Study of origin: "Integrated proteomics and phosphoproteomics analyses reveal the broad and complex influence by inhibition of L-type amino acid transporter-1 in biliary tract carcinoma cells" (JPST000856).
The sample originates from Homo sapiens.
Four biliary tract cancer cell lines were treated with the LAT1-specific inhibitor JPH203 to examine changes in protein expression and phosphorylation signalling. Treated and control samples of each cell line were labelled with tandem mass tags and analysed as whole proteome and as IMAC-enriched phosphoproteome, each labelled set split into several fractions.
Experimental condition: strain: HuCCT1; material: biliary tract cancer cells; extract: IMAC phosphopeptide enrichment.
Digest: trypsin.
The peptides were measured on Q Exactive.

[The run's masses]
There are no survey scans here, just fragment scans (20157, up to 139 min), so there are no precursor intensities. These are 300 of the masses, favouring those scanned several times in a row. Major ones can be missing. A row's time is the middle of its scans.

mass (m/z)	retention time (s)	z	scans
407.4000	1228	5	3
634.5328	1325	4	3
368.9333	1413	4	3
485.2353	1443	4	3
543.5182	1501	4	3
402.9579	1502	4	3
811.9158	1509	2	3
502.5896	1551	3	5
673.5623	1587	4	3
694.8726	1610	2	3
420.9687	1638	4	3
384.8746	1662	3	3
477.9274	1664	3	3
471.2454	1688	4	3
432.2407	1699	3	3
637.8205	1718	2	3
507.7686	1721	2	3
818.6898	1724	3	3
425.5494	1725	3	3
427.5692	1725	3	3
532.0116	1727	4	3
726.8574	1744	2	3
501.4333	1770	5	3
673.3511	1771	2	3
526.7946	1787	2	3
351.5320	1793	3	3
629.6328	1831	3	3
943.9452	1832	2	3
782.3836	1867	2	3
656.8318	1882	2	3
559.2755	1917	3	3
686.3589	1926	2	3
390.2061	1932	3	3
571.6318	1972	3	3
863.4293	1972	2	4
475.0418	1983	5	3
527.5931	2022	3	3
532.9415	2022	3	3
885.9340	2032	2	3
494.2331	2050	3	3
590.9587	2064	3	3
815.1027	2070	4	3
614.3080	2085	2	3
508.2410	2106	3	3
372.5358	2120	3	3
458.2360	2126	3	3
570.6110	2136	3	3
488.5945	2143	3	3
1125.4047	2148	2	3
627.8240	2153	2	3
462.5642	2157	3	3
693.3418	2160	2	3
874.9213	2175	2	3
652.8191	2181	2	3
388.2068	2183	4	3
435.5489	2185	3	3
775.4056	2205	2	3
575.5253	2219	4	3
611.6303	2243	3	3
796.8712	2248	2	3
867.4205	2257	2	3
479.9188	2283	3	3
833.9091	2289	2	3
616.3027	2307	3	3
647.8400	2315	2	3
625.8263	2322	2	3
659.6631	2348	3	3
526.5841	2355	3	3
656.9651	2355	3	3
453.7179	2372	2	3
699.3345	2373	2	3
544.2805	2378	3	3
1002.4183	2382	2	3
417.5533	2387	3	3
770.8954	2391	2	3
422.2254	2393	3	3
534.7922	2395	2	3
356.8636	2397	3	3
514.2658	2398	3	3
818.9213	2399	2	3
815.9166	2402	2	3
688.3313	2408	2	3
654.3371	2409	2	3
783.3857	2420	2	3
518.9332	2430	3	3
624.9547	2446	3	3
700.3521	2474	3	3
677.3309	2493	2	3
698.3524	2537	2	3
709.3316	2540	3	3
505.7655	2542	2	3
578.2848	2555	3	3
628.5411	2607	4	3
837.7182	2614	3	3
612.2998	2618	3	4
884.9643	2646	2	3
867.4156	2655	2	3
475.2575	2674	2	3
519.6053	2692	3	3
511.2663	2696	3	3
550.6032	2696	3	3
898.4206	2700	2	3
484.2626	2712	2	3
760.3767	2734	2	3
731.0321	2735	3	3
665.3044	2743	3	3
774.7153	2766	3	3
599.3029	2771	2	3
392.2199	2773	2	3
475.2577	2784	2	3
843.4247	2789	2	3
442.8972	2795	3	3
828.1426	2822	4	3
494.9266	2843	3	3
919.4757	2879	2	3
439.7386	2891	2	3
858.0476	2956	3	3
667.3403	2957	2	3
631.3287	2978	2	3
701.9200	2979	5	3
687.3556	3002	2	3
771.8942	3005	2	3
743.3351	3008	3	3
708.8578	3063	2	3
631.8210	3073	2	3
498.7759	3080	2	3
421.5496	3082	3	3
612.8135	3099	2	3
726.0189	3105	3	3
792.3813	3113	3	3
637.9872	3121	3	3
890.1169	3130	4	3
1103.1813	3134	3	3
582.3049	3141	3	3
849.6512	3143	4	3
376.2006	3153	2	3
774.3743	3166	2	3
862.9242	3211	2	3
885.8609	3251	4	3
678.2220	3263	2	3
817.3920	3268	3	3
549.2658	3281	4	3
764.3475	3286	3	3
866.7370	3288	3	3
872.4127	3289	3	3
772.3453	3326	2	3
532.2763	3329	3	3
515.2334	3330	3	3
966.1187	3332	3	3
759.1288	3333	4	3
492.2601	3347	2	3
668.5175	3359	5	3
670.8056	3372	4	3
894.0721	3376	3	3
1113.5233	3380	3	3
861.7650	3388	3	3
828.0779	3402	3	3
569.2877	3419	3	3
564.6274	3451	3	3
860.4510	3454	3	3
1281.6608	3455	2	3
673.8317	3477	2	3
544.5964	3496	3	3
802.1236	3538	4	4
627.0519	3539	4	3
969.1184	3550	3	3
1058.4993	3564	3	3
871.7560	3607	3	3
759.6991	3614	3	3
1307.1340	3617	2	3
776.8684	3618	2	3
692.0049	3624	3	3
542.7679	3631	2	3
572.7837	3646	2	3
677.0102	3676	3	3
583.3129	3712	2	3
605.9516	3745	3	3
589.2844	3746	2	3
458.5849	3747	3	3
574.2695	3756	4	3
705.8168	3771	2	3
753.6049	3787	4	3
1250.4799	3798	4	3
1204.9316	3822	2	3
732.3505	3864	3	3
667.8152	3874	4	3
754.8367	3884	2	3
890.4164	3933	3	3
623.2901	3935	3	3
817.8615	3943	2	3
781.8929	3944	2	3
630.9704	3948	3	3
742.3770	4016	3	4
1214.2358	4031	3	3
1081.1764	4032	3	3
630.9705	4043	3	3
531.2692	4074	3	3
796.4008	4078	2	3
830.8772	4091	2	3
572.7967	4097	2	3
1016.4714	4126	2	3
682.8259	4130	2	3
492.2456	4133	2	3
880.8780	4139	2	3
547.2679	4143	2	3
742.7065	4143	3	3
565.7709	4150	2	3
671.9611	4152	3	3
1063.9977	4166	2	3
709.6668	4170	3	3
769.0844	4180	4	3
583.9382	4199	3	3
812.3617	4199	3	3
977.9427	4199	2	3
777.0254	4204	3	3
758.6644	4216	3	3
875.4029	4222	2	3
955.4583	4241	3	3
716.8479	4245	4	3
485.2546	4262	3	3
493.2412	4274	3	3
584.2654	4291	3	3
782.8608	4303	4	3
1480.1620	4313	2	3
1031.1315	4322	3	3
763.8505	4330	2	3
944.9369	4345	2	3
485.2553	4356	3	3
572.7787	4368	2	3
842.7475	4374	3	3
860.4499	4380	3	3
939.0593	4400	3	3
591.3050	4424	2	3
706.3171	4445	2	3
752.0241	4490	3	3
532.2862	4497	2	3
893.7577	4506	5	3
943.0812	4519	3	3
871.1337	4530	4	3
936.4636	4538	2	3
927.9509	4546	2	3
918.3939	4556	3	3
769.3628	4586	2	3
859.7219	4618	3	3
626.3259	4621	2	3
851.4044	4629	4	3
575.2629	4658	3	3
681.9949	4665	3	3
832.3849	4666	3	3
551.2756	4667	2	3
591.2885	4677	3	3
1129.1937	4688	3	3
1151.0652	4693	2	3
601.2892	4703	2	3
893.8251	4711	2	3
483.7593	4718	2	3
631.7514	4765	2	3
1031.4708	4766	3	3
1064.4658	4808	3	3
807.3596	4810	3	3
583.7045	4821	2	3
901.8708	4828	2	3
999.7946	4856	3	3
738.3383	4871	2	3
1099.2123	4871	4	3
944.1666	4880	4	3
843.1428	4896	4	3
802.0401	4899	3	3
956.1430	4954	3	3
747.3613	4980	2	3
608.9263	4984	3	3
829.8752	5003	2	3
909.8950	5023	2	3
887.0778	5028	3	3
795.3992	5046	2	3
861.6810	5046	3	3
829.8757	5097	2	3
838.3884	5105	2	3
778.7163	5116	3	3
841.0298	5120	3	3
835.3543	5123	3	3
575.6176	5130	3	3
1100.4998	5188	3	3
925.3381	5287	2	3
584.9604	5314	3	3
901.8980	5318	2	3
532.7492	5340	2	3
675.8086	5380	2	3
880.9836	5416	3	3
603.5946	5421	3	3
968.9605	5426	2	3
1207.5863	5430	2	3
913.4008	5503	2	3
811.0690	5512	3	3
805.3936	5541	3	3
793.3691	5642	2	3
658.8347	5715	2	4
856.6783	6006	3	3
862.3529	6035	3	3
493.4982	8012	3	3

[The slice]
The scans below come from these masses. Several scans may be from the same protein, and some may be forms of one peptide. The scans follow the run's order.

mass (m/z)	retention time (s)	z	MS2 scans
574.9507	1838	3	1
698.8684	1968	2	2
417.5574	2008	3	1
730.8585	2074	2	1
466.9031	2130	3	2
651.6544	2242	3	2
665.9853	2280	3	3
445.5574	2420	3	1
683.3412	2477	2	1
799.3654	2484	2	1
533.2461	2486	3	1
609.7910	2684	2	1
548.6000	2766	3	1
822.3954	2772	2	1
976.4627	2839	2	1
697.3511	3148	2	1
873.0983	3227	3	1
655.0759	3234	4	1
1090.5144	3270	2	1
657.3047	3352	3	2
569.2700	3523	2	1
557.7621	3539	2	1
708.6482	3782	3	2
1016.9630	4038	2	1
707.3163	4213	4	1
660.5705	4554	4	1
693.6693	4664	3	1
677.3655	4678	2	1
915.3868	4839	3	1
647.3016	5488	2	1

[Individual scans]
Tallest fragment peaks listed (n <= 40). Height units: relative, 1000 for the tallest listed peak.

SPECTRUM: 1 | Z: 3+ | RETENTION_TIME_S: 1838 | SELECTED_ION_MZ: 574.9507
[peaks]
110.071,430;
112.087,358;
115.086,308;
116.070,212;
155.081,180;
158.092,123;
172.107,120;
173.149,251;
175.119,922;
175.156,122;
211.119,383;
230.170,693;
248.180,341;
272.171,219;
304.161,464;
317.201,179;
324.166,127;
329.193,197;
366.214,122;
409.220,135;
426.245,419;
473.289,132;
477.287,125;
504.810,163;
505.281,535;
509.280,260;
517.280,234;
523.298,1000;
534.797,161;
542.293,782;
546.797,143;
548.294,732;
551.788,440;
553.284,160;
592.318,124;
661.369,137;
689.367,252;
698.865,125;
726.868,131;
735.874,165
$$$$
Top candidate: [TMT6plex]-SSTPSSTRS[Phospho]PPPGR
Confidence in the match: 98%
Peak annotations: {"imm R-NH3": 112.087, "int. PG": 155.081, "y1-NH3": 158.092, "y1": 175.119, "whole tag": 230.170, "b1": 317.201, "y3": 329.193, "y4-NH3": 409.220, "y4": 426.245, "a3": 477.287, "b3": 505.281, "b8++": 517.280, "y5": 523.298, "precursor-H3PO4+++": 542.293, "b9-H3PO4++": 551.788, "y6-H3PO4": 592.318, "a5": 661.369, "b5": 689.367}

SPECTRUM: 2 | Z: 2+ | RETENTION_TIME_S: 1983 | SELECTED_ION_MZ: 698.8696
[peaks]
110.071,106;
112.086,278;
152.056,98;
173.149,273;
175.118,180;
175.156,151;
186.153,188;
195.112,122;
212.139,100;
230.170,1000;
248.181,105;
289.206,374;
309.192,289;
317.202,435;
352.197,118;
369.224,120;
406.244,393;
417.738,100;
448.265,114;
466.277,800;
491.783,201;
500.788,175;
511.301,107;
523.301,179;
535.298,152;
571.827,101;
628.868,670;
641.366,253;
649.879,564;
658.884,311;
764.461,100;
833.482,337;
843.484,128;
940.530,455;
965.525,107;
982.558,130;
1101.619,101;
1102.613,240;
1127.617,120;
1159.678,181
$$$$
Top candidate: [TMT6plex]-SPPPRS[Phospho]PPPR
Confidence in the match: 99%
Peak annotations: {"imm R-NH3": 112.086, "y1": 175.118, "whole tag": 230.170, "a1": 289.206, "b1": 317.202, "y3-NH3": 352.197, "y3": 369.224, "y4-H2O": 448.265, "y4": 466.277, "y9-H3PO4++": 491.783, "y5-H3PO4": 535.298, "precursor-H3PO4++": 649.879, "b5": 764.461, "b6-H3PO4": 833.482, "y9-H3PO4": 982.558}

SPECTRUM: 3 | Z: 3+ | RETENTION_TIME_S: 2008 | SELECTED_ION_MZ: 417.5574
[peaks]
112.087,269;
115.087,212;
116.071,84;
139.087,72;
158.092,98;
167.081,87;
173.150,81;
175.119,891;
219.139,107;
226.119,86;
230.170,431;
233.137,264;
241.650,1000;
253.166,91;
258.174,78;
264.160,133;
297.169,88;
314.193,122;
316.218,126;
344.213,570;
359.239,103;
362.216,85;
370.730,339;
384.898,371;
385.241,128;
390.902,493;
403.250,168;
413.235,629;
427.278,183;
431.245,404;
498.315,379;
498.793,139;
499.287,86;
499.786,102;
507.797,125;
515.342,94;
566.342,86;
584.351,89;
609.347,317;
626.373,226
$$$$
Top candidate: [TMT6plex]-NS[Phospho]PQALRR
Confidence in the match: 99%
Peak annotations: {"imm R-NH3": 112.087, "y1-NH3": 158.092, "y1": 175.119, "int. PQ": 226.119, "whole tag": 230.170, "y4++": 258.174, "y2-NH3": 314.193, "a1": 316.218, "b1": 344.213, "y6-NH3++": 362.216, "y6++": 370.730, "precursor-H3PO4+++": 384.898, "b2-H3PO4": 413.235, "y3-NH3": 427.278, "y4-NH3": 498.315, "y4": 515.342, "int. PQALR": 566.342, "y5-NH3": 626.373}

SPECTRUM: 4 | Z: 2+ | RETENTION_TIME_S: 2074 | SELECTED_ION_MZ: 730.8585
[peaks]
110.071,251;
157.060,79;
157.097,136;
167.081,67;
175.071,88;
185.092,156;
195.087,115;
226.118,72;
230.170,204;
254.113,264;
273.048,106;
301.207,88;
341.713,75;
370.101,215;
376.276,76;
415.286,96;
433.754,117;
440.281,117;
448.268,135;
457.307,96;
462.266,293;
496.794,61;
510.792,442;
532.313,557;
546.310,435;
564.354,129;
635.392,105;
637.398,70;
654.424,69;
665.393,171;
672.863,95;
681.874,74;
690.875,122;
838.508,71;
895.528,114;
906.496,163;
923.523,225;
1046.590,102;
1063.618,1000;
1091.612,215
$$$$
Top candidate: [TMT6plex]-ARPQPSGPAPS[Phospho]S
Confidence in the match: 95%
Peak annotations: {"int. PS-CO": 157.097, "int. PS-H2O": 167.081, "y2-H3PO4": 175.071, "int. PS": 185.092, "int. PQ": 226.118, "whole tag": 230.170, "y2": 273.048, "b1": 301.207, "y3": 370.101, "b6++": 433.754, "b2-NH3": 440.281, "b2": 457.307, "b7++": 462.266, "b8++": 510.792, "b9++": 546.310, "b4-NH3": 665.393, "precursor-H3PO4++": 681.874, "a7": 895.528, "b7-NH3": 906.496, "b7": 923.523, "a9": 1063.618, "b9": 1091.612}

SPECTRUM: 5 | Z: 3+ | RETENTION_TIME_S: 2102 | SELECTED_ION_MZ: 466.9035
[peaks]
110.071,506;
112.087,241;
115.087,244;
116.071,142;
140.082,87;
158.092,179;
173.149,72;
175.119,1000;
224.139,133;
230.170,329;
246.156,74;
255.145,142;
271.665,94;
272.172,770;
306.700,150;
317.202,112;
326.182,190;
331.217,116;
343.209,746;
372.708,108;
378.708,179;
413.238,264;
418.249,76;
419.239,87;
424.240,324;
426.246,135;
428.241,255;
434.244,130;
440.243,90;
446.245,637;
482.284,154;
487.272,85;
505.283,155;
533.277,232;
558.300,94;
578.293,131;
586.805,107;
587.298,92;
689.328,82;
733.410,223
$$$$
Top candidate: [TMT6plex]-TDSSS[Phospho]LRPAR
Confidence in the match: 65%
Close rivals: [TMT6plex]-TDSS[Phospho]SLRPAR, probability 30%
Peak annotations for the leading candidate: {"imm R-NH3": 112.087, "y1-NH3": 158.092, "y1": 175.119, "whole tag": 230.170, "y2": 246.156, "y5++": 306.700, "y3-NH3": 326.182, "b1": 331.217, "y3": 343.209, "a2": 418.249, "precursor-H3PO4+++": 434.244, "b2": 446.245, "y4-NH3": 482.284, "a3": 505.283, "b3": 533.277, "b5-H3PO4": 689.328}

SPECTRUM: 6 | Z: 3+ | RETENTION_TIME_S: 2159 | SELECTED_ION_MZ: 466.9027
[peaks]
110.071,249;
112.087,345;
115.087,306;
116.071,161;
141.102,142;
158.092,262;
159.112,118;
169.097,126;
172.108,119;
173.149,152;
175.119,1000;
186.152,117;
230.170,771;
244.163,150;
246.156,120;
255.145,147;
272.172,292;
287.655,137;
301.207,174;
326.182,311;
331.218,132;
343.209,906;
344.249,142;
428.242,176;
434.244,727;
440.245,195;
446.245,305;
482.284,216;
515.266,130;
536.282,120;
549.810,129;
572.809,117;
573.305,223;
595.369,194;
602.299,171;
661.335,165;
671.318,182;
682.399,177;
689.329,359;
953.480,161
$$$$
Top candidate: [TMT6plex]-TDS[Phospho]SSLRPAR
Confidence in the match: 75%
Close rivals: [TMT6plex]-TDSS[Phospho]SLRPAR, probability 20%
Peak annotations for the leading candidate: {"imm R-NH3": 112.087, "int. PA-CO": 141.102, "y1-NH3": 158.092, "int. PA": 169.097, "y3++": 172.108, "y1": 175.119, "whole tag": 230.170, "y2": 246.156, "y3-NH3": 326.182, "b1": 331.218, "y3": 343.209, "precursor-H3PO4+++": 434.244, "b2": 446.245, "y4-NH3": 482.284, "b3-H3PO4": 515.266, "y5-NH3": 595.369, "b4-H3PO4": 602.299, "y6-NH3": 682.399, "b5-H3PO4": 689.329}

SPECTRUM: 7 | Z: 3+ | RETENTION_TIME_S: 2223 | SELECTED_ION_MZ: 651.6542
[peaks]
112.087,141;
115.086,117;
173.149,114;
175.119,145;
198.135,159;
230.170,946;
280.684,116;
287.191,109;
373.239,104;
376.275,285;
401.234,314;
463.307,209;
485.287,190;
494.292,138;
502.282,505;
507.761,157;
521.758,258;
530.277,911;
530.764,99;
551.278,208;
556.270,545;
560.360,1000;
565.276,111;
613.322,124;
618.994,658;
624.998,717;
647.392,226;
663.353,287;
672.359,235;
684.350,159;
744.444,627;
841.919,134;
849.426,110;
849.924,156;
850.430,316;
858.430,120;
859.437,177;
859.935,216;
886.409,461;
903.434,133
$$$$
Top candidate: [TMT6plex]-GNEPGSDRS[Phospho]PSPSK[TMT6plex]
Confidence in the match: 99%
Peak annotations: {"imm R-NH3": 112.087, "whole tag": 230.170, "y3++": 280.684, "b1": 287.191, "a2": 373.239, "y1": 376.275, "b2": 401.234, "y2": 463.307, "y7-H3PO4++": 485.287, "a3": 502.282, "b8++": 521.758, "b3": 530.277, "b9-H3PO4++": 556.270, "y3": 560.360, "precursor-H3PO4+++": 618.994, "y4": 647.392, "y11-H3PO4++": 663.353, "b5": 684.350, "y5": 744.444, "b7": 886.409}

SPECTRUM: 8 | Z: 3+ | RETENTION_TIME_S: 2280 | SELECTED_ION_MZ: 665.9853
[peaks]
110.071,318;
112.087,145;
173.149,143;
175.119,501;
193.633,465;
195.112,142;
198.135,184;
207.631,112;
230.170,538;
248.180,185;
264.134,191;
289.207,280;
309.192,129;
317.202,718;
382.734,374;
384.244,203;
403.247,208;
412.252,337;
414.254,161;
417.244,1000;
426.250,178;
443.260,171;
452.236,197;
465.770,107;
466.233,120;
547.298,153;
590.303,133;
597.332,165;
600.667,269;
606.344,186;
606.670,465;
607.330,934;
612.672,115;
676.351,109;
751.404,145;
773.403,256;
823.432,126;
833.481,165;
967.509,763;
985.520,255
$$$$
Top candidate: [TMT6plex]-SPPPRS[Phospho]PPPS[Phospho]PPTHR
Confidence in the match: 99%
Peak annotations: {"imm H": 110.071, "imm R-NH3": 112.087, "y1": 175.119, "int. PP": 195.112, "whole tag": 230.170, "a1": 289.207, "b1": 317.202, "b5++": 382.734, "b2": 414.254, "b6-H3PO4++": 417.244, "b7-H3PO4++": 465.770, "b6++": 466.233, "y5-NH3": 590.303, "y5": 607.330, "y6-H3PO4": 676.351, "y7-H3PO4": 773.403, "b6-H3PO4": 833.481, "y9-H3PO4": 967.509}

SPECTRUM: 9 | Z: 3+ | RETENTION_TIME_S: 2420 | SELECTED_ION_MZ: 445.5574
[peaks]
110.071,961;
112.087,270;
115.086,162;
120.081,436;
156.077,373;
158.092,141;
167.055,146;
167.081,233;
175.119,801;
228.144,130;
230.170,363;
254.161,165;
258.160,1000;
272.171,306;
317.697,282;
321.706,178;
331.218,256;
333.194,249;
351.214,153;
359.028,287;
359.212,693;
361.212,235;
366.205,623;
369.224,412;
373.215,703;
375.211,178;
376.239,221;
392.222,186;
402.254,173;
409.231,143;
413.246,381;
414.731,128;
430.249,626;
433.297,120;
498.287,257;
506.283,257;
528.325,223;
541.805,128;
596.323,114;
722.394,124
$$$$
Top candidate: unassigned

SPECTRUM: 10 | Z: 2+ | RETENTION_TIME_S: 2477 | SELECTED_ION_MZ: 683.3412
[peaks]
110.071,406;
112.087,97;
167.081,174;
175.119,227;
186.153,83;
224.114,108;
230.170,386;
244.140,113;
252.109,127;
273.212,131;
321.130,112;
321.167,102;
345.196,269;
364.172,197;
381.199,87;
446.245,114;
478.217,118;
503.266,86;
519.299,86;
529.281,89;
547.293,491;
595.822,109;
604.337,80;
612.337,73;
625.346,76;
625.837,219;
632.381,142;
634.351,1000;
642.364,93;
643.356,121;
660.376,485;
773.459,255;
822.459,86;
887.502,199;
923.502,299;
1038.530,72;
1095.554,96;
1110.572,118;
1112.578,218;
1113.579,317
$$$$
Top candidate: [TMT6plex]-DTTIINHS[Phospho]R
Confidence in the match: 99%
Peak annotations: {"imm H": 110.071, "imm R-NH3": 112.087, "y1": 175.119, "int. NH-CO": 224.114, "whole tag": 230.170, "y2-H3PO4": 244.140, "int. NH": 252.109, "b1": 345.196, "y3-H3PO4": 381.199, "b2": 446.245, "a3": 519.299, "b3-H2O": 529.281, "b3": 547.293, "a4": 632.381, "precursor-H3PO4++": 634.351, "b4-H2O": 642.364, "b4": 660.376, "b5": 773.459, "y7-H3PO4": 822.459, "b6": 887.502, "y8-H3PO4": 923.502}

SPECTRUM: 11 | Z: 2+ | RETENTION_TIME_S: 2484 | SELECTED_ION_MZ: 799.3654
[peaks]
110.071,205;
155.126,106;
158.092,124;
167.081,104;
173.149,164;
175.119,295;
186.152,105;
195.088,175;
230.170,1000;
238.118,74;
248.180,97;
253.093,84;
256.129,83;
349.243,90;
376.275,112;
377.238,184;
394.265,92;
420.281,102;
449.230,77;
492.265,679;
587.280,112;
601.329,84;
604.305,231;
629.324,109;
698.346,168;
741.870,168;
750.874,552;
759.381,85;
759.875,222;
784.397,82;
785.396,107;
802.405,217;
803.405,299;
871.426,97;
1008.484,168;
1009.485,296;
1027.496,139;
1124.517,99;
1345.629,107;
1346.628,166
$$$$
Top candidate: [TMT6plex]-FDHS[Phospho]PTPSASSR
Confidence in the match: 98%
Peak annotations: {"imm H": 110.071, "y1-NH3": 158.092, "y1": 175.119, "whole tag": 230.170, "int. PSA-H2O": 238.118, "int. PSA": 256.129, "a1": 349.243, "b1": 377.238, "b2": 492.265, "y6-NH3": 587.280, "a3": 601.329, "y6": 604.305, "b3": 629.324, "b4-H3PO4": 698.346, "y8-H2O": 784.397, "y8": 802.405, "y9-H3PO4": 871.426, "y10-H3PO4": 1008.484}

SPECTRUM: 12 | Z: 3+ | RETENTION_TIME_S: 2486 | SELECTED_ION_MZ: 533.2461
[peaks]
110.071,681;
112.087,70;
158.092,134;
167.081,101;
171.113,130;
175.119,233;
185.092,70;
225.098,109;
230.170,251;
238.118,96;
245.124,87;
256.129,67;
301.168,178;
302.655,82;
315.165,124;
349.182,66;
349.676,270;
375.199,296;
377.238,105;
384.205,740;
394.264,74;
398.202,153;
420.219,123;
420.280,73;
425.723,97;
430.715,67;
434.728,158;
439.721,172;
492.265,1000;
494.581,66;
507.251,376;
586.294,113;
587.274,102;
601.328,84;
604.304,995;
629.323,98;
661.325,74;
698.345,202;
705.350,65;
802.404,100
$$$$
Same neutral mass as scan 11, at another charge and at about the same time. The peaks in common include scan 11's b1, b2, b3, y1, y6 and y8.
Top candidate: [TMT6plex]-FDHS[Phospho]PTPSASSR
Confidence in the match: 99%
Peak annotations: {"imm H": 110.071, "imm R-NH3": 112.087, "y1-NH3": 158.092, "int. PS-H2O": 167.081, "y1": 175.119, "int. PS": 185.092, "whole tag": 230.170, "int. PSA-H2O": 238.118, "y2-NH3": 245.124, "int. PSA": 256.129, "y6++": 302.655, "b3++": 315.165, "y3": 349.182, "b4-H3PO4++": 349.676, "b1": 377.238, "b5-H3PO4++": 398.202, "y4": 420.219, "b2": 492.265, "y5": 507.251, "y6-H2O": 586.294, "y6-NH3": 587.274, "a3": 601.328, "y6": 604.304, "b3": 629.323, "b4-H3PO4": 698.345, "y7": 705.350, "y8": 802.404}

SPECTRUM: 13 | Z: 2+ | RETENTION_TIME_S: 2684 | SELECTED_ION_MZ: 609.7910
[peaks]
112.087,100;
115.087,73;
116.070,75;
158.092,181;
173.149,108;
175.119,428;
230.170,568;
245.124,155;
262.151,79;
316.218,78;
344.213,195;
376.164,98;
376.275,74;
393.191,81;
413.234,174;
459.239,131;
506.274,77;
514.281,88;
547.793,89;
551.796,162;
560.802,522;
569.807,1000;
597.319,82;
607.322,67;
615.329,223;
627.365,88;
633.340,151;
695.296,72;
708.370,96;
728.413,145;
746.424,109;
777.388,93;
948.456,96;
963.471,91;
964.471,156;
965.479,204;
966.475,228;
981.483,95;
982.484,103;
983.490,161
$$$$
Top candidate: [TMT6plex]-NS[Phospho]TTIMSR
Confidence in the match: 99%
Peak annotations: {"imm R-NH3": 112.087, "y1-NH3": 158.092, "y1": 175.119, "whole tag": 230.170, "y2-NH3": 245.124, "y2": 262.151, "a1": 316.218, "b1": 344.213, "y3-NH3": 376.164, "y3": 393.191, "b2-H3PO4": 413.234, "y4": 506.274, "b3-H3PO4": 514.281, "precursor-H3PO4++": 560.802, "y5": 607.322, "b4-H3PO4": 615.329, "b4-H2O": 695.296, "y6": 708.370, "b5-H3PO4": 728.413, "y7-H3PO4": 777.388}

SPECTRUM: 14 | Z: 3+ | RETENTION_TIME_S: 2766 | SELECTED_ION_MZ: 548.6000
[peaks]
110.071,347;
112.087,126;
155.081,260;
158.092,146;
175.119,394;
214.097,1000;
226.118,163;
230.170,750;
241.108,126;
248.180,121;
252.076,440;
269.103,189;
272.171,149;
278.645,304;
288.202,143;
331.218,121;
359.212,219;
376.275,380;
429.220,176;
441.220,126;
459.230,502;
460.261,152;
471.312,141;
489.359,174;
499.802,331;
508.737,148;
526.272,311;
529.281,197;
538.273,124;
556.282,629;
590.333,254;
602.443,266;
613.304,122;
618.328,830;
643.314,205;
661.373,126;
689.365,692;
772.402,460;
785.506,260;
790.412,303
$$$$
Top candidate: [TMT6plex]-ETSAATLSPGASS[Phospho]R
Confidence in the match: 70%
Close rivals: [TMT6plex]-ETSAATLSPGAS[Phospho]SR, probability 30%
Peak annotations for the leading candidate: {"imm R-NH3": 112.087, "int. PG": 155.081, "y1-NH3": 158.092, "y1": 175.119, "int. PGA": 226.118, "whole tag": 230.170, "y6-H3PO4++": 278.645, "a1": 331.218, "b1": 359.212, "y5-H3PO4": 459.230, "b2": 460.261, "b3-H2O": 529.281, "y6-H3PO4": 556.282, "a4": 590.333, "b4": 618.328, "y7-H3PO4": 643.314, "a5": 661.373, "b5": 689.365, "b6-H2O": 772.402, "b6": 790.412}

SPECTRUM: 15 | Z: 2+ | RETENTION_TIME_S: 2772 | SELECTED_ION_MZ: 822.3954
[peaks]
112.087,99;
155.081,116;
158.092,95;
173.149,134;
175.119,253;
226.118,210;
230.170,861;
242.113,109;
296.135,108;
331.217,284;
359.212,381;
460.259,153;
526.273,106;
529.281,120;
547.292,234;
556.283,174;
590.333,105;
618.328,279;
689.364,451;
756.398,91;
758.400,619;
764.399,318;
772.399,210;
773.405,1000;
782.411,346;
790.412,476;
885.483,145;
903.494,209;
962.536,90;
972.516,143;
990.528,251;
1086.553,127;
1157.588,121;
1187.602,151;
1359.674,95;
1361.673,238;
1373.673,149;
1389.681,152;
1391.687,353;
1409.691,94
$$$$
Top candidate: [TMT6plex]-ETSAATLSPGASS[Phospho]R
Confidence in the match: 60%
Close rivals: [TMT6plex]-ETSAATLSPGAS[Phospho]SR, probability 35%
Peak annotations for the leading candidate: {"imm R-NH3": 112.087, "int. PG": 155.081, "y1-NH3": 158.092, "y1": 175.119, "int. PGA": 226.118, "whole tag": 230.170, "int. SPG": 242.113, "a1": 331.217, "b1": 359.212, "b2": 460.259, "b3-H2O": 529.281, "b3": 547.292, "y6-H3PO4": 556.283, "a4": 590.333, "b4": 618.328, "b5": 689.364, "y8-H3PO4": 756.398, "b6-H2O": 772.399, "precursor-H3PO4++": 773.405, "b6": 790.412, "b7-H2O": 885.483, "b7": 903.494, "a8": 962.536, "b8-H2O": 972.516, "b8": 990.528, "y12-H3PO4": 1086.553, "y13-H3PO4": 1187.602}

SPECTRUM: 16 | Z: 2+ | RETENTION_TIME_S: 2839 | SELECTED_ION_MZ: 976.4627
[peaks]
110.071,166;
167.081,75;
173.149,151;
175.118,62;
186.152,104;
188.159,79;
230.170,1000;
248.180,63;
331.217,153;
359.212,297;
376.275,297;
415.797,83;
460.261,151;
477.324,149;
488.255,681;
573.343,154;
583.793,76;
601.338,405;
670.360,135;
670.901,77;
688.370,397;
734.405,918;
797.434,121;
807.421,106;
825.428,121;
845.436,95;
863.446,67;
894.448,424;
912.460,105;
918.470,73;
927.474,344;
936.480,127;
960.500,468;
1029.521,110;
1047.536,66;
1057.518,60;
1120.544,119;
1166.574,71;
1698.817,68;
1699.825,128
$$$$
Top candidate: [TMT6plex]-EELSHS[Phospho]PEPC[Carbamidomethyl]TK[TMT6plex]
Confidence in the match: 99%
Peak annotations: {"imm H": 110.071, "whole tag": 230.170, "a1": 331.217, "b1": 359.212, "y1": 376.275, "a2": 460.261, "y2": 477.324, "b2": 488.255, "a3": 573.343, "y8-H3PO4++": 583.793, "b3": 601.338, "b4-H2O": 670.360, "b4": 688.370, "y4": 734.405, "a5": 797.434, "b5-H2O": 807.421, "b5": 825.428, "y5-H2O": 845.436, "y5": 863.446, "b6-H3PO4": 894.448, "precursor-H3PO4++": 927.474, "y6": 960.500, "y7-H3PO4": 1029.521, "b8-H3PO4": 1120.544, "y8-H3PO4": 1166.574}

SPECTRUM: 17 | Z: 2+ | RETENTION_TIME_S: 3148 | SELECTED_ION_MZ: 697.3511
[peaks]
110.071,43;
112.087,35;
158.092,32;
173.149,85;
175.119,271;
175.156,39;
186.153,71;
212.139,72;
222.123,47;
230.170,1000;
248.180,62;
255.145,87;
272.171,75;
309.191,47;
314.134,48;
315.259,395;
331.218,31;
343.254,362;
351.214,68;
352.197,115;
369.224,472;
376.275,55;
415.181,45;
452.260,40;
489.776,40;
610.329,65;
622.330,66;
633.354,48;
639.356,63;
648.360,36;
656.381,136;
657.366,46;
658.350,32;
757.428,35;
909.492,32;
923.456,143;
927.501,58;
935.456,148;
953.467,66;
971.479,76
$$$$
Top candidate: [TMT6plex]-IPTDTST[Phospho]PPR
Confidence in the match: 90%
Close rivals: [TMT6plex]-IPTDTS[Phospho]TPPR, probability 5%
Peak annotations for the leading candidate: {"imm R-NH3": 112.087, "y1-NH3": 158.092, "y1": 175.119, "whole tag": 230.170, "y2-NH3": 255.145, "y2": 272.171, "int. PTD": 314.134, "a1": 315.259, "b1": 343.254, "y3-H2O": 351.214, "y3-NH3": 352.197, "y3": 369.224, "int. PTDT": 415.181, "y4-H3PO4": 452.260, "precursor-H3PO4++": 648.360, "b4": 656.381, "b5": 757.428, "b7-H3PO4": 927.501, "y9-H3PO4": 953.467}

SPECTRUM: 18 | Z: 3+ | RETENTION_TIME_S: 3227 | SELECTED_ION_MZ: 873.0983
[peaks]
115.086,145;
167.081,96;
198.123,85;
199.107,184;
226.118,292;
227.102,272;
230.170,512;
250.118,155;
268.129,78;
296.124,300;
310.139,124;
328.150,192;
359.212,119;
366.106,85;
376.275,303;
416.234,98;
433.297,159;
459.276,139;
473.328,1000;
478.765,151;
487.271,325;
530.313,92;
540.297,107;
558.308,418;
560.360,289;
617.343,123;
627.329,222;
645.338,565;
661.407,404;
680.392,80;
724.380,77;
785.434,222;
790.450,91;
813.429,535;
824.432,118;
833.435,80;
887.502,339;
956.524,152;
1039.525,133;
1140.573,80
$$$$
Top candidate: [TMT6plex]-EGAASPAPETPQPTS[Phospho]PETSPK[TMT6plex]
Confidence in the match: 98%
Peak annotations: {"int. PQ-CO": 198.123, "int. TP": 199.107, "int. PQ": 226.118, "int. PE": 227.102, "whole tag": 230.170, "int. PET-H2O": 310.139, "int. PET": 328.150, "b1": 359.212, "int. PTS[Phospho]": 366.106, "y1": 376.275, "b2": 416.234, "a3": 459.276, "y2": 473.328, "y7-H3PO4++": 478.765, "b3": 487.271, "a4": 530.313, "b4-H2O": 540.297, "b4": 558.308, "y3": 560.360, "a5": 617.343, "b5-H2O": 627.329, "b5": 645.338, "y4": 661.407, "b6-H2O": 724.380, "a7": 785.434, "y5": 790.450, "b7": 813.429, "y6": 887.502, "y7-H3PO4": 956.524, "b9": 1039.525, "b10": 1140.573}

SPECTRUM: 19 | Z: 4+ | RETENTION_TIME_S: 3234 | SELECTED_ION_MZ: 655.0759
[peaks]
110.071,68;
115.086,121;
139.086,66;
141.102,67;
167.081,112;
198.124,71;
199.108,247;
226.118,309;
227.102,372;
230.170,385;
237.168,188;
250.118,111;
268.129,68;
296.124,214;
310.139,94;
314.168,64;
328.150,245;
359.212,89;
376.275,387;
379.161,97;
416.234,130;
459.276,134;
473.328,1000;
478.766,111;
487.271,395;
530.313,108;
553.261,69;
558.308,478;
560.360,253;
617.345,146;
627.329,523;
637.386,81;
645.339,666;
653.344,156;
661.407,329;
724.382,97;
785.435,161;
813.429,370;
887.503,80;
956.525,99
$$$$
Same neutral mass as scan 18, at another charge and at about the same time. Recurring here: scan 18's b4, b5, b7, y1, y2, y3, y4 and y6.
Top candidate: [TMT6plex]-EGAASPAPETPQPTS[Phospho]PETSPK[TMT6plex]
Confidence in the match: 90%
Close rivals: [TMT6plex]-EGAASPAPET[Phospho]PQPTSPETSPK[TMT6plex], probability 5%
Peak annotations for the leading candidate: {"int. PQ-CO": 198.124, "int. TP": 199.108, "int. PQ": 226.118, "int. PE": 227.102, "whole tag": 230.170, "y2++": 237.168, "int. PET-H2O": 310.139, "int. PET": 328.150, "b1": 359.212, "y1": 376.275, "b2": 416.234, "a3": 459.276, "y2": 473.328, "y7-H3PO4++": 478.766, "b3": 487.271, "a4": 530.313, "int. PETPQ": 553.261, "b4": 558.308, "y3": 560.360, "a5": 617.345, "b5-H2O": 627.329, "b5": 645.339, "y4": 661.407, "b6-H2O": 724.382, "a7": 785.435, "b7": 813.429, "y6": 887.503, "y7-H3PO4": 956.525}

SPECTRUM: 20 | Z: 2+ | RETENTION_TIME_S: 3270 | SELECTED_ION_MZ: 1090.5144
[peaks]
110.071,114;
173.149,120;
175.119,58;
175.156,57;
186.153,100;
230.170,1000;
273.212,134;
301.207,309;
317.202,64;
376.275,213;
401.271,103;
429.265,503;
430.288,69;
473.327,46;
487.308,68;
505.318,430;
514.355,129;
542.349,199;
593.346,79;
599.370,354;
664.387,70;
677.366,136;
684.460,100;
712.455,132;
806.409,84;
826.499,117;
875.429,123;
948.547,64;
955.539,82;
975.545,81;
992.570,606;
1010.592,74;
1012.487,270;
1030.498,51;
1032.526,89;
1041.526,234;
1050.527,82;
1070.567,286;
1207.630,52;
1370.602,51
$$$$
Top candidate: [TMT6plex]-AQLGINEDHS[Phospho]EGDEK[TMT6plex]
Confidence in the match: 99%
Peak annotations: {"imm H": 110.071, "whole tag": 230.170, "a1": 273.212, "b1": 301.207, "y1": 376.275, "a2": 401.271, "b2": 429.265, "y2-H2O": 487.308, "y2": 505.318, "a3": 514.355, "b3": 542.349, "b4": 599.370, "y4": 677.366, "a5": 684.460, "b5": 712.455, "y5": 806.409, "b6": 826.499, "y6-H3PO4": 875.429, "b7": 955.539, "y7-H3PO4": 1012.487, "precursor-H3PO4++": 1041.526, "b8": 1070.567, "b9": 1207.630, "y10-H3PO4": 1370.602}

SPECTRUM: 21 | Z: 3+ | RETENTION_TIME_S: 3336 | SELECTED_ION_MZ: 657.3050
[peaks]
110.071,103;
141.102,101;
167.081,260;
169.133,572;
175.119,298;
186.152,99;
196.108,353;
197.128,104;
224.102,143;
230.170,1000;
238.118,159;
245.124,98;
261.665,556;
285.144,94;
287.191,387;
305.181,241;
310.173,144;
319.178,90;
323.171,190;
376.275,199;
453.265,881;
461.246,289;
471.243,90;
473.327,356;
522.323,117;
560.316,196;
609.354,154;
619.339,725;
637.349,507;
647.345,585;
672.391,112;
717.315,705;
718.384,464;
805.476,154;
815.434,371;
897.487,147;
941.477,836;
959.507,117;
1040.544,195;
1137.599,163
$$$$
Top candidate: [TMT6plex]-GPS[Phospho]PSPVGS[Phospho]PASVAQSR
Confidence in the match: 95%
Peak annotations: {"int. PV-CO": 169.133, "y1": 175.119, "int. PV": 197.128, "whole tag": 230.170, "y2-NH3": 245.124, "b1": 287.191, "b3-H3PO4": 453.265, "y4": 461.246, "y10-H3PO4++": 471.243, "y5": 560.316, "b5-H3PO4": 637.349, "y6": 647.345, "b5-H2O": 717.315, "y7": 718.384, "y8": 815.434, "y10-H3PO4": 941.477, "y11-H3PO4": 1040.544, "y12-H3PO4": 1137.599}

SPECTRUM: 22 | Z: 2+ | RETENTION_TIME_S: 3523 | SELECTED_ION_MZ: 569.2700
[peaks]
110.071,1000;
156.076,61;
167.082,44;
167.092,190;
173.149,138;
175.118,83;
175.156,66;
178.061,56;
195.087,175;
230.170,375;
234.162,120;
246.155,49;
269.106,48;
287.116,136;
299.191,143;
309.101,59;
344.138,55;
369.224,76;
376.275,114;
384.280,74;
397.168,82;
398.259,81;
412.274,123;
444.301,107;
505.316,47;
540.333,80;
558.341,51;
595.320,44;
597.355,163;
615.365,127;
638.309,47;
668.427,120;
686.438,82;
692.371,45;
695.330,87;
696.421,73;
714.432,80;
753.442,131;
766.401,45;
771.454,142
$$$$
Top candidate: [TMT6plex]-S[Phospho]IQGVGHM
Confidence in the match: 99%
Peak annotations: {"imm H": 110.071, "int. GH-CO": 167.092, "int. GH": 195.087, "whole tag": 230.170, "y2-H2O": 269.106, "y2": 287.116, "y3": 344.138, "b1": 397.168, "b2-H3PO4": 412.274, "b3-H3PO4": 540.333, "b4-H3PO4": 597.355, "b3": 638.309, "b4": 695.330, "b5-H3PO4": 696.421, "b6-H3PO4": 753.442}

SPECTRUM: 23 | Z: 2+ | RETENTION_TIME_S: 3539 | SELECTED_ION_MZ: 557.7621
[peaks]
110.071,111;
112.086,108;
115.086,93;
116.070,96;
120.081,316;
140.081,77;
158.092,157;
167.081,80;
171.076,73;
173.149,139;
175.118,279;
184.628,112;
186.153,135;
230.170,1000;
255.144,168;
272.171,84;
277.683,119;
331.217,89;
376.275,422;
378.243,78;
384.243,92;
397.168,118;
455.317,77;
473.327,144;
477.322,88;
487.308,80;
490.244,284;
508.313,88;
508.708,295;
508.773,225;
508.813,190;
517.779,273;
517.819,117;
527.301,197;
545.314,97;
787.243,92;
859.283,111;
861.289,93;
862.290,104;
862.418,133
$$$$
Top candidate: [TMT6plex]-LS[Phospho]DMSPR
Confidence in the match: 85%
Close rivals: [TMT6plex]-LSDMS[Phospho]PR, probability 10%
Peak annotations for the leading candidate: {"imm R-NH3": 112.086, "y1-NH3": 158.092, "y1": 175.118, "whole tag": 230.170, "y2-NH3": 255.144, "y2": 272.171, "y4": 490.244, "precursor-H3PO4++": 508.773, "b3-H3PO4": 527.301}

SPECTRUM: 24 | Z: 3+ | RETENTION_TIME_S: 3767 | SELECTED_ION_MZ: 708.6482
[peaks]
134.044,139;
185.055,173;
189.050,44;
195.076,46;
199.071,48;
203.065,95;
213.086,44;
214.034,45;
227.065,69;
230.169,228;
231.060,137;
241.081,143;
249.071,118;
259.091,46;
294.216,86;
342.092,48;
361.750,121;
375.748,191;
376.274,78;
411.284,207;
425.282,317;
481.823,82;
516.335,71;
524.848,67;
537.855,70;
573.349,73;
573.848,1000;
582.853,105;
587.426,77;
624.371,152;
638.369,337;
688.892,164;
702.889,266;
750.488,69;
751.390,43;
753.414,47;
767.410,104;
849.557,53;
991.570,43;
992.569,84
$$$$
Top candidate: [TMT6plex]-K[TMT6plex]YVIS[Phospho]DEEEEDDD
Confidence in the match: 99%
Peak annotations: {"y1": 134.044, "whole tag": 230.169, "y2-H2O": 231.060, "int. EE-H2O": 241.081, "y2": 249.071, "int. EE": 259.091, "b1++": 294.216, "b2++": 375.748, "b3++": 425.282, "b4++": 481.823, "b5-H3PO4++": 516.335, "b6-H3PO4++": 573.848, "b1": 587.426, "b7-H3PO4++": 638.369, "b8-H3PO4++": 702.889, "b2": 750.488, "b9-H3PO4++": 767.410, "b3": 849.557}

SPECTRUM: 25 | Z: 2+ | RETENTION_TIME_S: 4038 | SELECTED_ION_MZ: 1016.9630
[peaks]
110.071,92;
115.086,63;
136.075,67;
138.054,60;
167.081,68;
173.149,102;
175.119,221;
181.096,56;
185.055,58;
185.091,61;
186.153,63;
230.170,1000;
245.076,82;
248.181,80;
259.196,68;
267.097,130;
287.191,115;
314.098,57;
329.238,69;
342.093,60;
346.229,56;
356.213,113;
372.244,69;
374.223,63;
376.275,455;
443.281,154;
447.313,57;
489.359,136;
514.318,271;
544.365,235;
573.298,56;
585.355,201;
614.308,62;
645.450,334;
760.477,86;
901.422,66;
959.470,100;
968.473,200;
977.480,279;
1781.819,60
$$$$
Top candidate: [TMT6plex]-GSS[Phospho]GNASEVSVAC[Carbamidomethyl]LTER
Confidence in the match: 70%
Close rivals: [TMT6plex]-GS[Phospho]SGNASEVSVAC[Carbamidomethyl]LTER, probability 10%; [TMT6plex]-GSSGNAS[Phospho]EVSVAC[Carbamidomethyl]LTER, probability 5%
Peak annotations for the leading candidate: {"y1": 175.119, "whole tag": 230.170, "a1": 259.196, "b1": 287.191, "a2": 346.229, "b2-H2O": 356.213, "b2": 374.223, "b5-H3PO4": 614.308, "b8-H3PO4": 901.422}

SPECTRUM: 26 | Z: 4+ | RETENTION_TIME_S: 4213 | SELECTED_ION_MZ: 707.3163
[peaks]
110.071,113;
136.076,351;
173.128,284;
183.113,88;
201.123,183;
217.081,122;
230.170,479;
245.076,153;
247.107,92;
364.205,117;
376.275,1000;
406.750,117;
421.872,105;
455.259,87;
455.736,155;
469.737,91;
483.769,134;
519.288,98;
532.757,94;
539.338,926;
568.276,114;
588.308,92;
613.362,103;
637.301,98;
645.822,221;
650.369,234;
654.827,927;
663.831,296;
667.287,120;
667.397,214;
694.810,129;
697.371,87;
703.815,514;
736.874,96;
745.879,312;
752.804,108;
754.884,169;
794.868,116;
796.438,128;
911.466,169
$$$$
Top candidate: [TMT6plex]-RTGS[Phospho]NIS[Phospho]GASS[Phospho]DISLDEQYK[TMT6plex]
Confidence in the match: 30%
Close rivals: [TMT6plex]-RTGS[Phospho]NIS[Phospho]GAS[Phospho]SDISLDEQYK[TMT6plex], probability 30%; [TMT6plex]-RT[Phospho]GSNIS[Phospho]GASS[Phospho]DISLDEQYK[TMT6plex], probability 15%; [TMT6plex]-RT[Phospho]GSNIS[Phospho]GAS[Phospho]SDISLDEQYK[TMT6plex], probability 15%
Peak annotations for the leading candidate: {"imm Y": 136.076, "int. IS-CO": 173.128, "int. IS-H2O": 183.113, "int. IS": 201.123, "int. DE-CO": 217.081, "whole tag": 230.170, "int. DE": 245.076, "b5-H3PO4++": 364.205, "y1": 376.275, "b6++": 469.737, "b8-H3PO4++": 532.757, "y2": 539.338, "b9-H3PO4++": 568.276, "b4-H3PO4": 613.362, "y3-NH3": 650.369, "y3": 667.397, "b12-H3PO4++": 752.804, "y4": 796.438, "y5": 911.466}

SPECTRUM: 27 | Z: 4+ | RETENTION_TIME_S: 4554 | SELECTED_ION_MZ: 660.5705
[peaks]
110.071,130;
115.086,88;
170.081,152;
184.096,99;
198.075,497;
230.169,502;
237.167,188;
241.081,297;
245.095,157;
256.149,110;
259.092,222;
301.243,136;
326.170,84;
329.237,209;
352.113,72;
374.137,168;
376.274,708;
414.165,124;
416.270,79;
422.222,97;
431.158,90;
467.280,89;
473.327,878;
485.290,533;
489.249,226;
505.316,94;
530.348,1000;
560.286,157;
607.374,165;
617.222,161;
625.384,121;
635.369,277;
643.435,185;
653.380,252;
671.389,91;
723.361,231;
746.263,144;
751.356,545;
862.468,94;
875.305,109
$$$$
Top candidate: [TMT6plex]-VSS[Phospho]PAPM[Oxidation]EGGEEEEELLGPK[TMT6plex]
Confidence in the match: 90%
Peak annotations: {"whole tag": 230.169, "y2++": 237.167, "int. EE-H2O": 241.081, "int. PM[Oxidation]": 245.095, "int. EE": 259.092, "a1": 301.243, "b1": 329.237, "int. PM[Oxidation]E": 374.137, "y1": 376.274, "b2": 416.270, "int. PM[Oxidation]EG": 431.158, "y2": 473.327, "b3-H3PO4": 485.290, "y3": 530.348, "int. PM[Oxidation]EGGE": 617.222, "y4": 643.435, "b5-H3PO4": 653.380, "a5": 723.361, "b5": 751.356}

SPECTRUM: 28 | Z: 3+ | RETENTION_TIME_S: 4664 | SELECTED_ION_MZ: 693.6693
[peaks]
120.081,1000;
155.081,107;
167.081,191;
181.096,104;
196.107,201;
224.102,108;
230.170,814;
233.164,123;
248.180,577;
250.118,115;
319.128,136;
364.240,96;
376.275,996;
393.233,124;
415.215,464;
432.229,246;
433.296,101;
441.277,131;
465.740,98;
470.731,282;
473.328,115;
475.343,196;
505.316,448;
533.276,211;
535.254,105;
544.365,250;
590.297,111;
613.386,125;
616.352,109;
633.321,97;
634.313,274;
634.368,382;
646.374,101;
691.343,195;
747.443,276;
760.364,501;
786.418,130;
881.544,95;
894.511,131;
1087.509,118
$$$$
Top candidate: no peptide assigned

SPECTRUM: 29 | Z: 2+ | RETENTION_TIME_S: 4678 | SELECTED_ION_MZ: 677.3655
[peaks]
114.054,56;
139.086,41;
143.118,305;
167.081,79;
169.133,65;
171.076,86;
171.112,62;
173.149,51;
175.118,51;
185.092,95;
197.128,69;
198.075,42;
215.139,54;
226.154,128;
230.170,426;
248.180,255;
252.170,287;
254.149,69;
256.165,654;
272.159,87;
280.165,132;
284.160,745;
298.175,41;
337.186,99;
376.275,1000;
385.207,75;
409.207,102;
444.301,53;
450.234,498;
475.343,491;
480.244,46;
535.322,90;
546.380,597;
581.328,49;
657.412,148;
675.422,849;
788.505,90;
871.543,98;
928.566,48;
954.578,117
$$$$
Top candidate: [Acetyl]-AGITT[Phospho]IEAVK[TMT6plex]
Confidence in the match: 98%
Peak annotations: {"b1": 114.054, "int. GI-CO": 143.118, "b2": 171.076, "int. GI": 171.112, "int. IT-H2O": 197.128, "int. IT": 215.139, "whole tag": 230.170, "int. GIT-H2O": 254.149, "a3": 256.165, "int. GIT": 272.159, "b3": 284.160, "y1": 376.275, "b4": 385.207, "y2": 475.343, "y3": 546.380, "b6-H3PO4": 581.328, "y4-H2O": 657.412, "y4": 675.422, "y5": 788.505, "y6-H3PO4": 871.543}

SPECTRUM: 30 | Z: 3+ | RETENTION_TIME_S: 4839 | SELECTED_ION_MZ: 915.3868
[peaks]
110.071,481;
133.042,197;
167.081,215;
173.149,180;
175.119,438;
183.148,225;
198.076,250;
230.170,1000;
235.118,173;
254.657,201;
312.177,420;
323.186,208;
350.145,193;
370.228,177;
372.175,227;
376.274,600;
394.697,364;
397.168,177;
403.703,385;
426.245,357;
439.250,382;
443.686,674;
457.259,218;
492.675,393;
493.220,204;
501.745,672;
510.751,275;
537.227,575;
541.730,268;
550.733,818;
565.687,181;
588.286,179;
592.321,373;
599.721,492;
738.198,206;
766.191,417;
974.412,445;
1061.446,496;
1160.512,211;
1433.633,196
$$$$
Top candidate: [TMT6plex]-S[Phospho]AS[Phospho]PHDVDLC[Carbamidomethyl]LVSPC[Carbamidomethyl]EFEHR
Confidence in the match: 99%
Peak annotations: {"imm H": 110.071, "imm C(cam)": 133.042, "y1": 175.119, "whole tag": 230.170, "int. PH": 235.118, "y2": 312.177, "int. PHD": 350.145, "b2-H3PO4": 370.228, "b1": 397.168, "b6-H3PO4++": 443.686, "b6++": 492.675, "b7-H3PO4++": 493.220, "b3-H3PO4": 537.227, "b8-H3PO4++": 550.733, "y4": 588.286, "b8++": 599.721, "y7": 974.412, "y8": 1061.446, "y9": 1160.512, "y11": 1433.633}

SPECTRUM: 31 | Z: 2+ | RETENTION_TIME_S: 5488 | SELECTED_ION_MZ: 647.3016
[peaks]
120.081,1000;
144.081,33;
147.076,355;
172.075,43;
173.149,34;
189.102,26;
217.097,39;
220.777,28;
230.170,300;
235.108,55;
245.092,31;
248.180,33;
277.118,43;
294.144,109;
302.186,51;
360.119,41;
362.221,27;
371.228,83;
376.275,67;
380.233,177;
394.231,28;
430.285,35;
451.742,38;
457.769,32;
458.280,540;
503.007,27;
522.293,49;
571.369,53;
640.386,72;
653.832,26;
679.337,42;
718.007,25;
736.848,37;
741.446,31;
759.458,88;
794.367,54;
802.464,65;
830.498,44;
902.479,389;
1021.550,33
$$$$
Top candidate: unknown

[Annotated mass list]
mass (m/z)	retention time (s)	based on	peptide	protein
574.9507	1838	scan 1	[TMT6plex]-SSTPSSTRS[Phospho]PPPGR	RPRD2
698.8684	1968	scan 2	[TMT6plex]-SPPPRS[Phospho]PPPR	POM121
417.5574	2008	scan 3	[TMT6plex]-NS[Phospho]PQALRR	TAOK1
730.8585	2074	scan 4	[TMT6plex]-ARPQPSGPAPS[Phospho]S	NSMCE3
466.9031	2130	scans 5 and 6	[TMT6plex]-TDS[Phospho]SSLRPAR (site uncertain)	AMOTL1
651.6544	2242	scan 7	[TMT6plex]-GNEPGSDRS[Phospho]PSPSK[TMT6plex]	RPRD2
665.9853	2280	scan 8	[TMT6plex]-SPPPRS[Phospho]PPPS[Phospho]PPTHR	POM121
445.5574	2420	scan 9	unassigned	-
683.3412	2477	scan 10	[TMT6plex]-DTTIINHS[Phospho]R	AMOTL1
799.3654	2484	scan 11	[TMT6plex]-FDHS[Phospho]PTPSASSR	CLOCK
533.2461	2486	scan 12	[TMT6plex]-FDHS[Phospho]PTPSASSR	CLOCK
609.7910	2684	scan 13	[TMT6plex]-NS[Phospho]TTIMSR	PABIR2
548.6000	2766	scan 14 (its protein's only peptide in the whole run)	[TMT6plex]-ETSAATLSPGASS[Phospho]R (site uncertain)	TEX264 (rests on one peptide)
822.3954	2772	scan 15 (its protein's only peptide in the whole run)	[TMT6plex]-ETSAATLSPGASS[Phospho]R (site uncertain)	TEX264 (rests on one peptide)
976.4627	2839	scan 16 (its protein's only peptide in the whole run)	[TMT6plex]-EELSHS[Phospho]PEPC[Carbamidomethyl]TK[TMT6plex]	KDM5C (rests on one peptide)
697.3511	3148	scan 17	[TMT6plex]-IPTDTST[Phospho]PPR (site uncertain)	CLOCK
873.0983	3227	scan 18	[TMT6plex]-EGAASPAPETPQPTS[Phospho]PETSPK[TMT6plex]	CCDC9
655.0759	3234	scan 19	[TMT6plex]-EGAASPAPETPQPTS[Phospho]PETSPK[TMT6plex] (site uncertain)	CCDC9
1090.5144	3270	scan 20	[TMT6plex]-AQLGINEDHS[Phospho]EGDEK[TMT6plex]	SPECC1L
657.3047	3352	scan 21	[TMT6plex]-GPS[Phospho]PSPVGS[Phospho]PASVAQSR	ARID1A
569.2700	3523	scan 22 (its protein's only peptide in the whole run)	[TMT6plex]-S[Phospho]IQGVGHM	ITPR3 (rests on one peptide)
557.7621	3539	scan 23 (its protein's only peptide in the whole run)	[TMT6plex]-LS[Phospho]DMSPR (site uncertain)	PLEKHH1 (or a close relative) (rests on one peptide)
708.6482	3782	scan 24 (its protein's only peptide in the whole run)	[TMT6plex]-K[TMT6plex]YVIS[Phospho]DEEEEDDD	LEO1 (rests on one peptide)
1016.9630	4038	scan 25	[TMT6plex]-GSS[Phospho]GNASEVSVAC[Carbamidomethyl]LTER (site uncertain)	SPECC1L
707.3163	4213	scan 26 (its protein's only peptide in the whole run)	[TMT6plex]-RTGS[Phospho]NIS[Phospho]GASS[Phospho]DISLDEQYK[TMT6plex] (site uncertain)	OSBP (rests on one peptide)
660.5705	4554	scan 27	[TMT6plex]-VSS[Phospho]PAPM[Oxidation]EGGEEEEELLGPK[TMT6plex]	ARID1A
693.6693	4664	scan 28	unassigned	-
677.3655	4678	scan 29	[Acetyl]-AGITT[Phospho]IEAVK[TMT6plex]	TPM3 (or a close relative)
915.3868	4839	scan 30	[TMT6plex]-S[Phospho]AS[Phospho]PHDVDLC[Carbamidomethyl]LVSPC[Carbamidomethyl]EFEHR	MAP1S
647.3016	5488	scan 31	unassigned	-

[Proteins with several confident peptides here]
- Scans 1 and 7: 2 peptides of Regulation of nuclear pre-mRNA domain-containing protein 2 (RPRD2, Q5VT52). These scans cover residues 761-774 and 920-933 of its 1461 residues.
- Scans 2 and 8: 2 peptides of Nuclear envelope pore membrane protein POM 121 (POM121, Q96HA1). These scans cover residues 174-193 of its 1249 residues.
- Scans 5, 6 and 10: 2 peptides of Angiomotin-like protein 1 (AMOTL1, Q8IY63). These scans cover residues 713-721 and 783-792 of its 956 residues.
- Scans 11, 12 and 17: 2 peptides of Circadian locomoter output cycles protein kaput (CLOCK, O15516). These scans cover residues 424-435 and 455-464 of its 846 residues.
- Scans 20 and 25: 2 peptides of Cytospin-A (SPECC1L, Q69YQ0). These scans cover residues 211-225 and 383-399 of its 1117 residues.
- Scans 21 and 27: 2 peptides of AT-rich interactive domain-containing protein 1A (ARID1A, O14497). These scans cover residues 694-710 and 1753-1772 of its 2285 residues.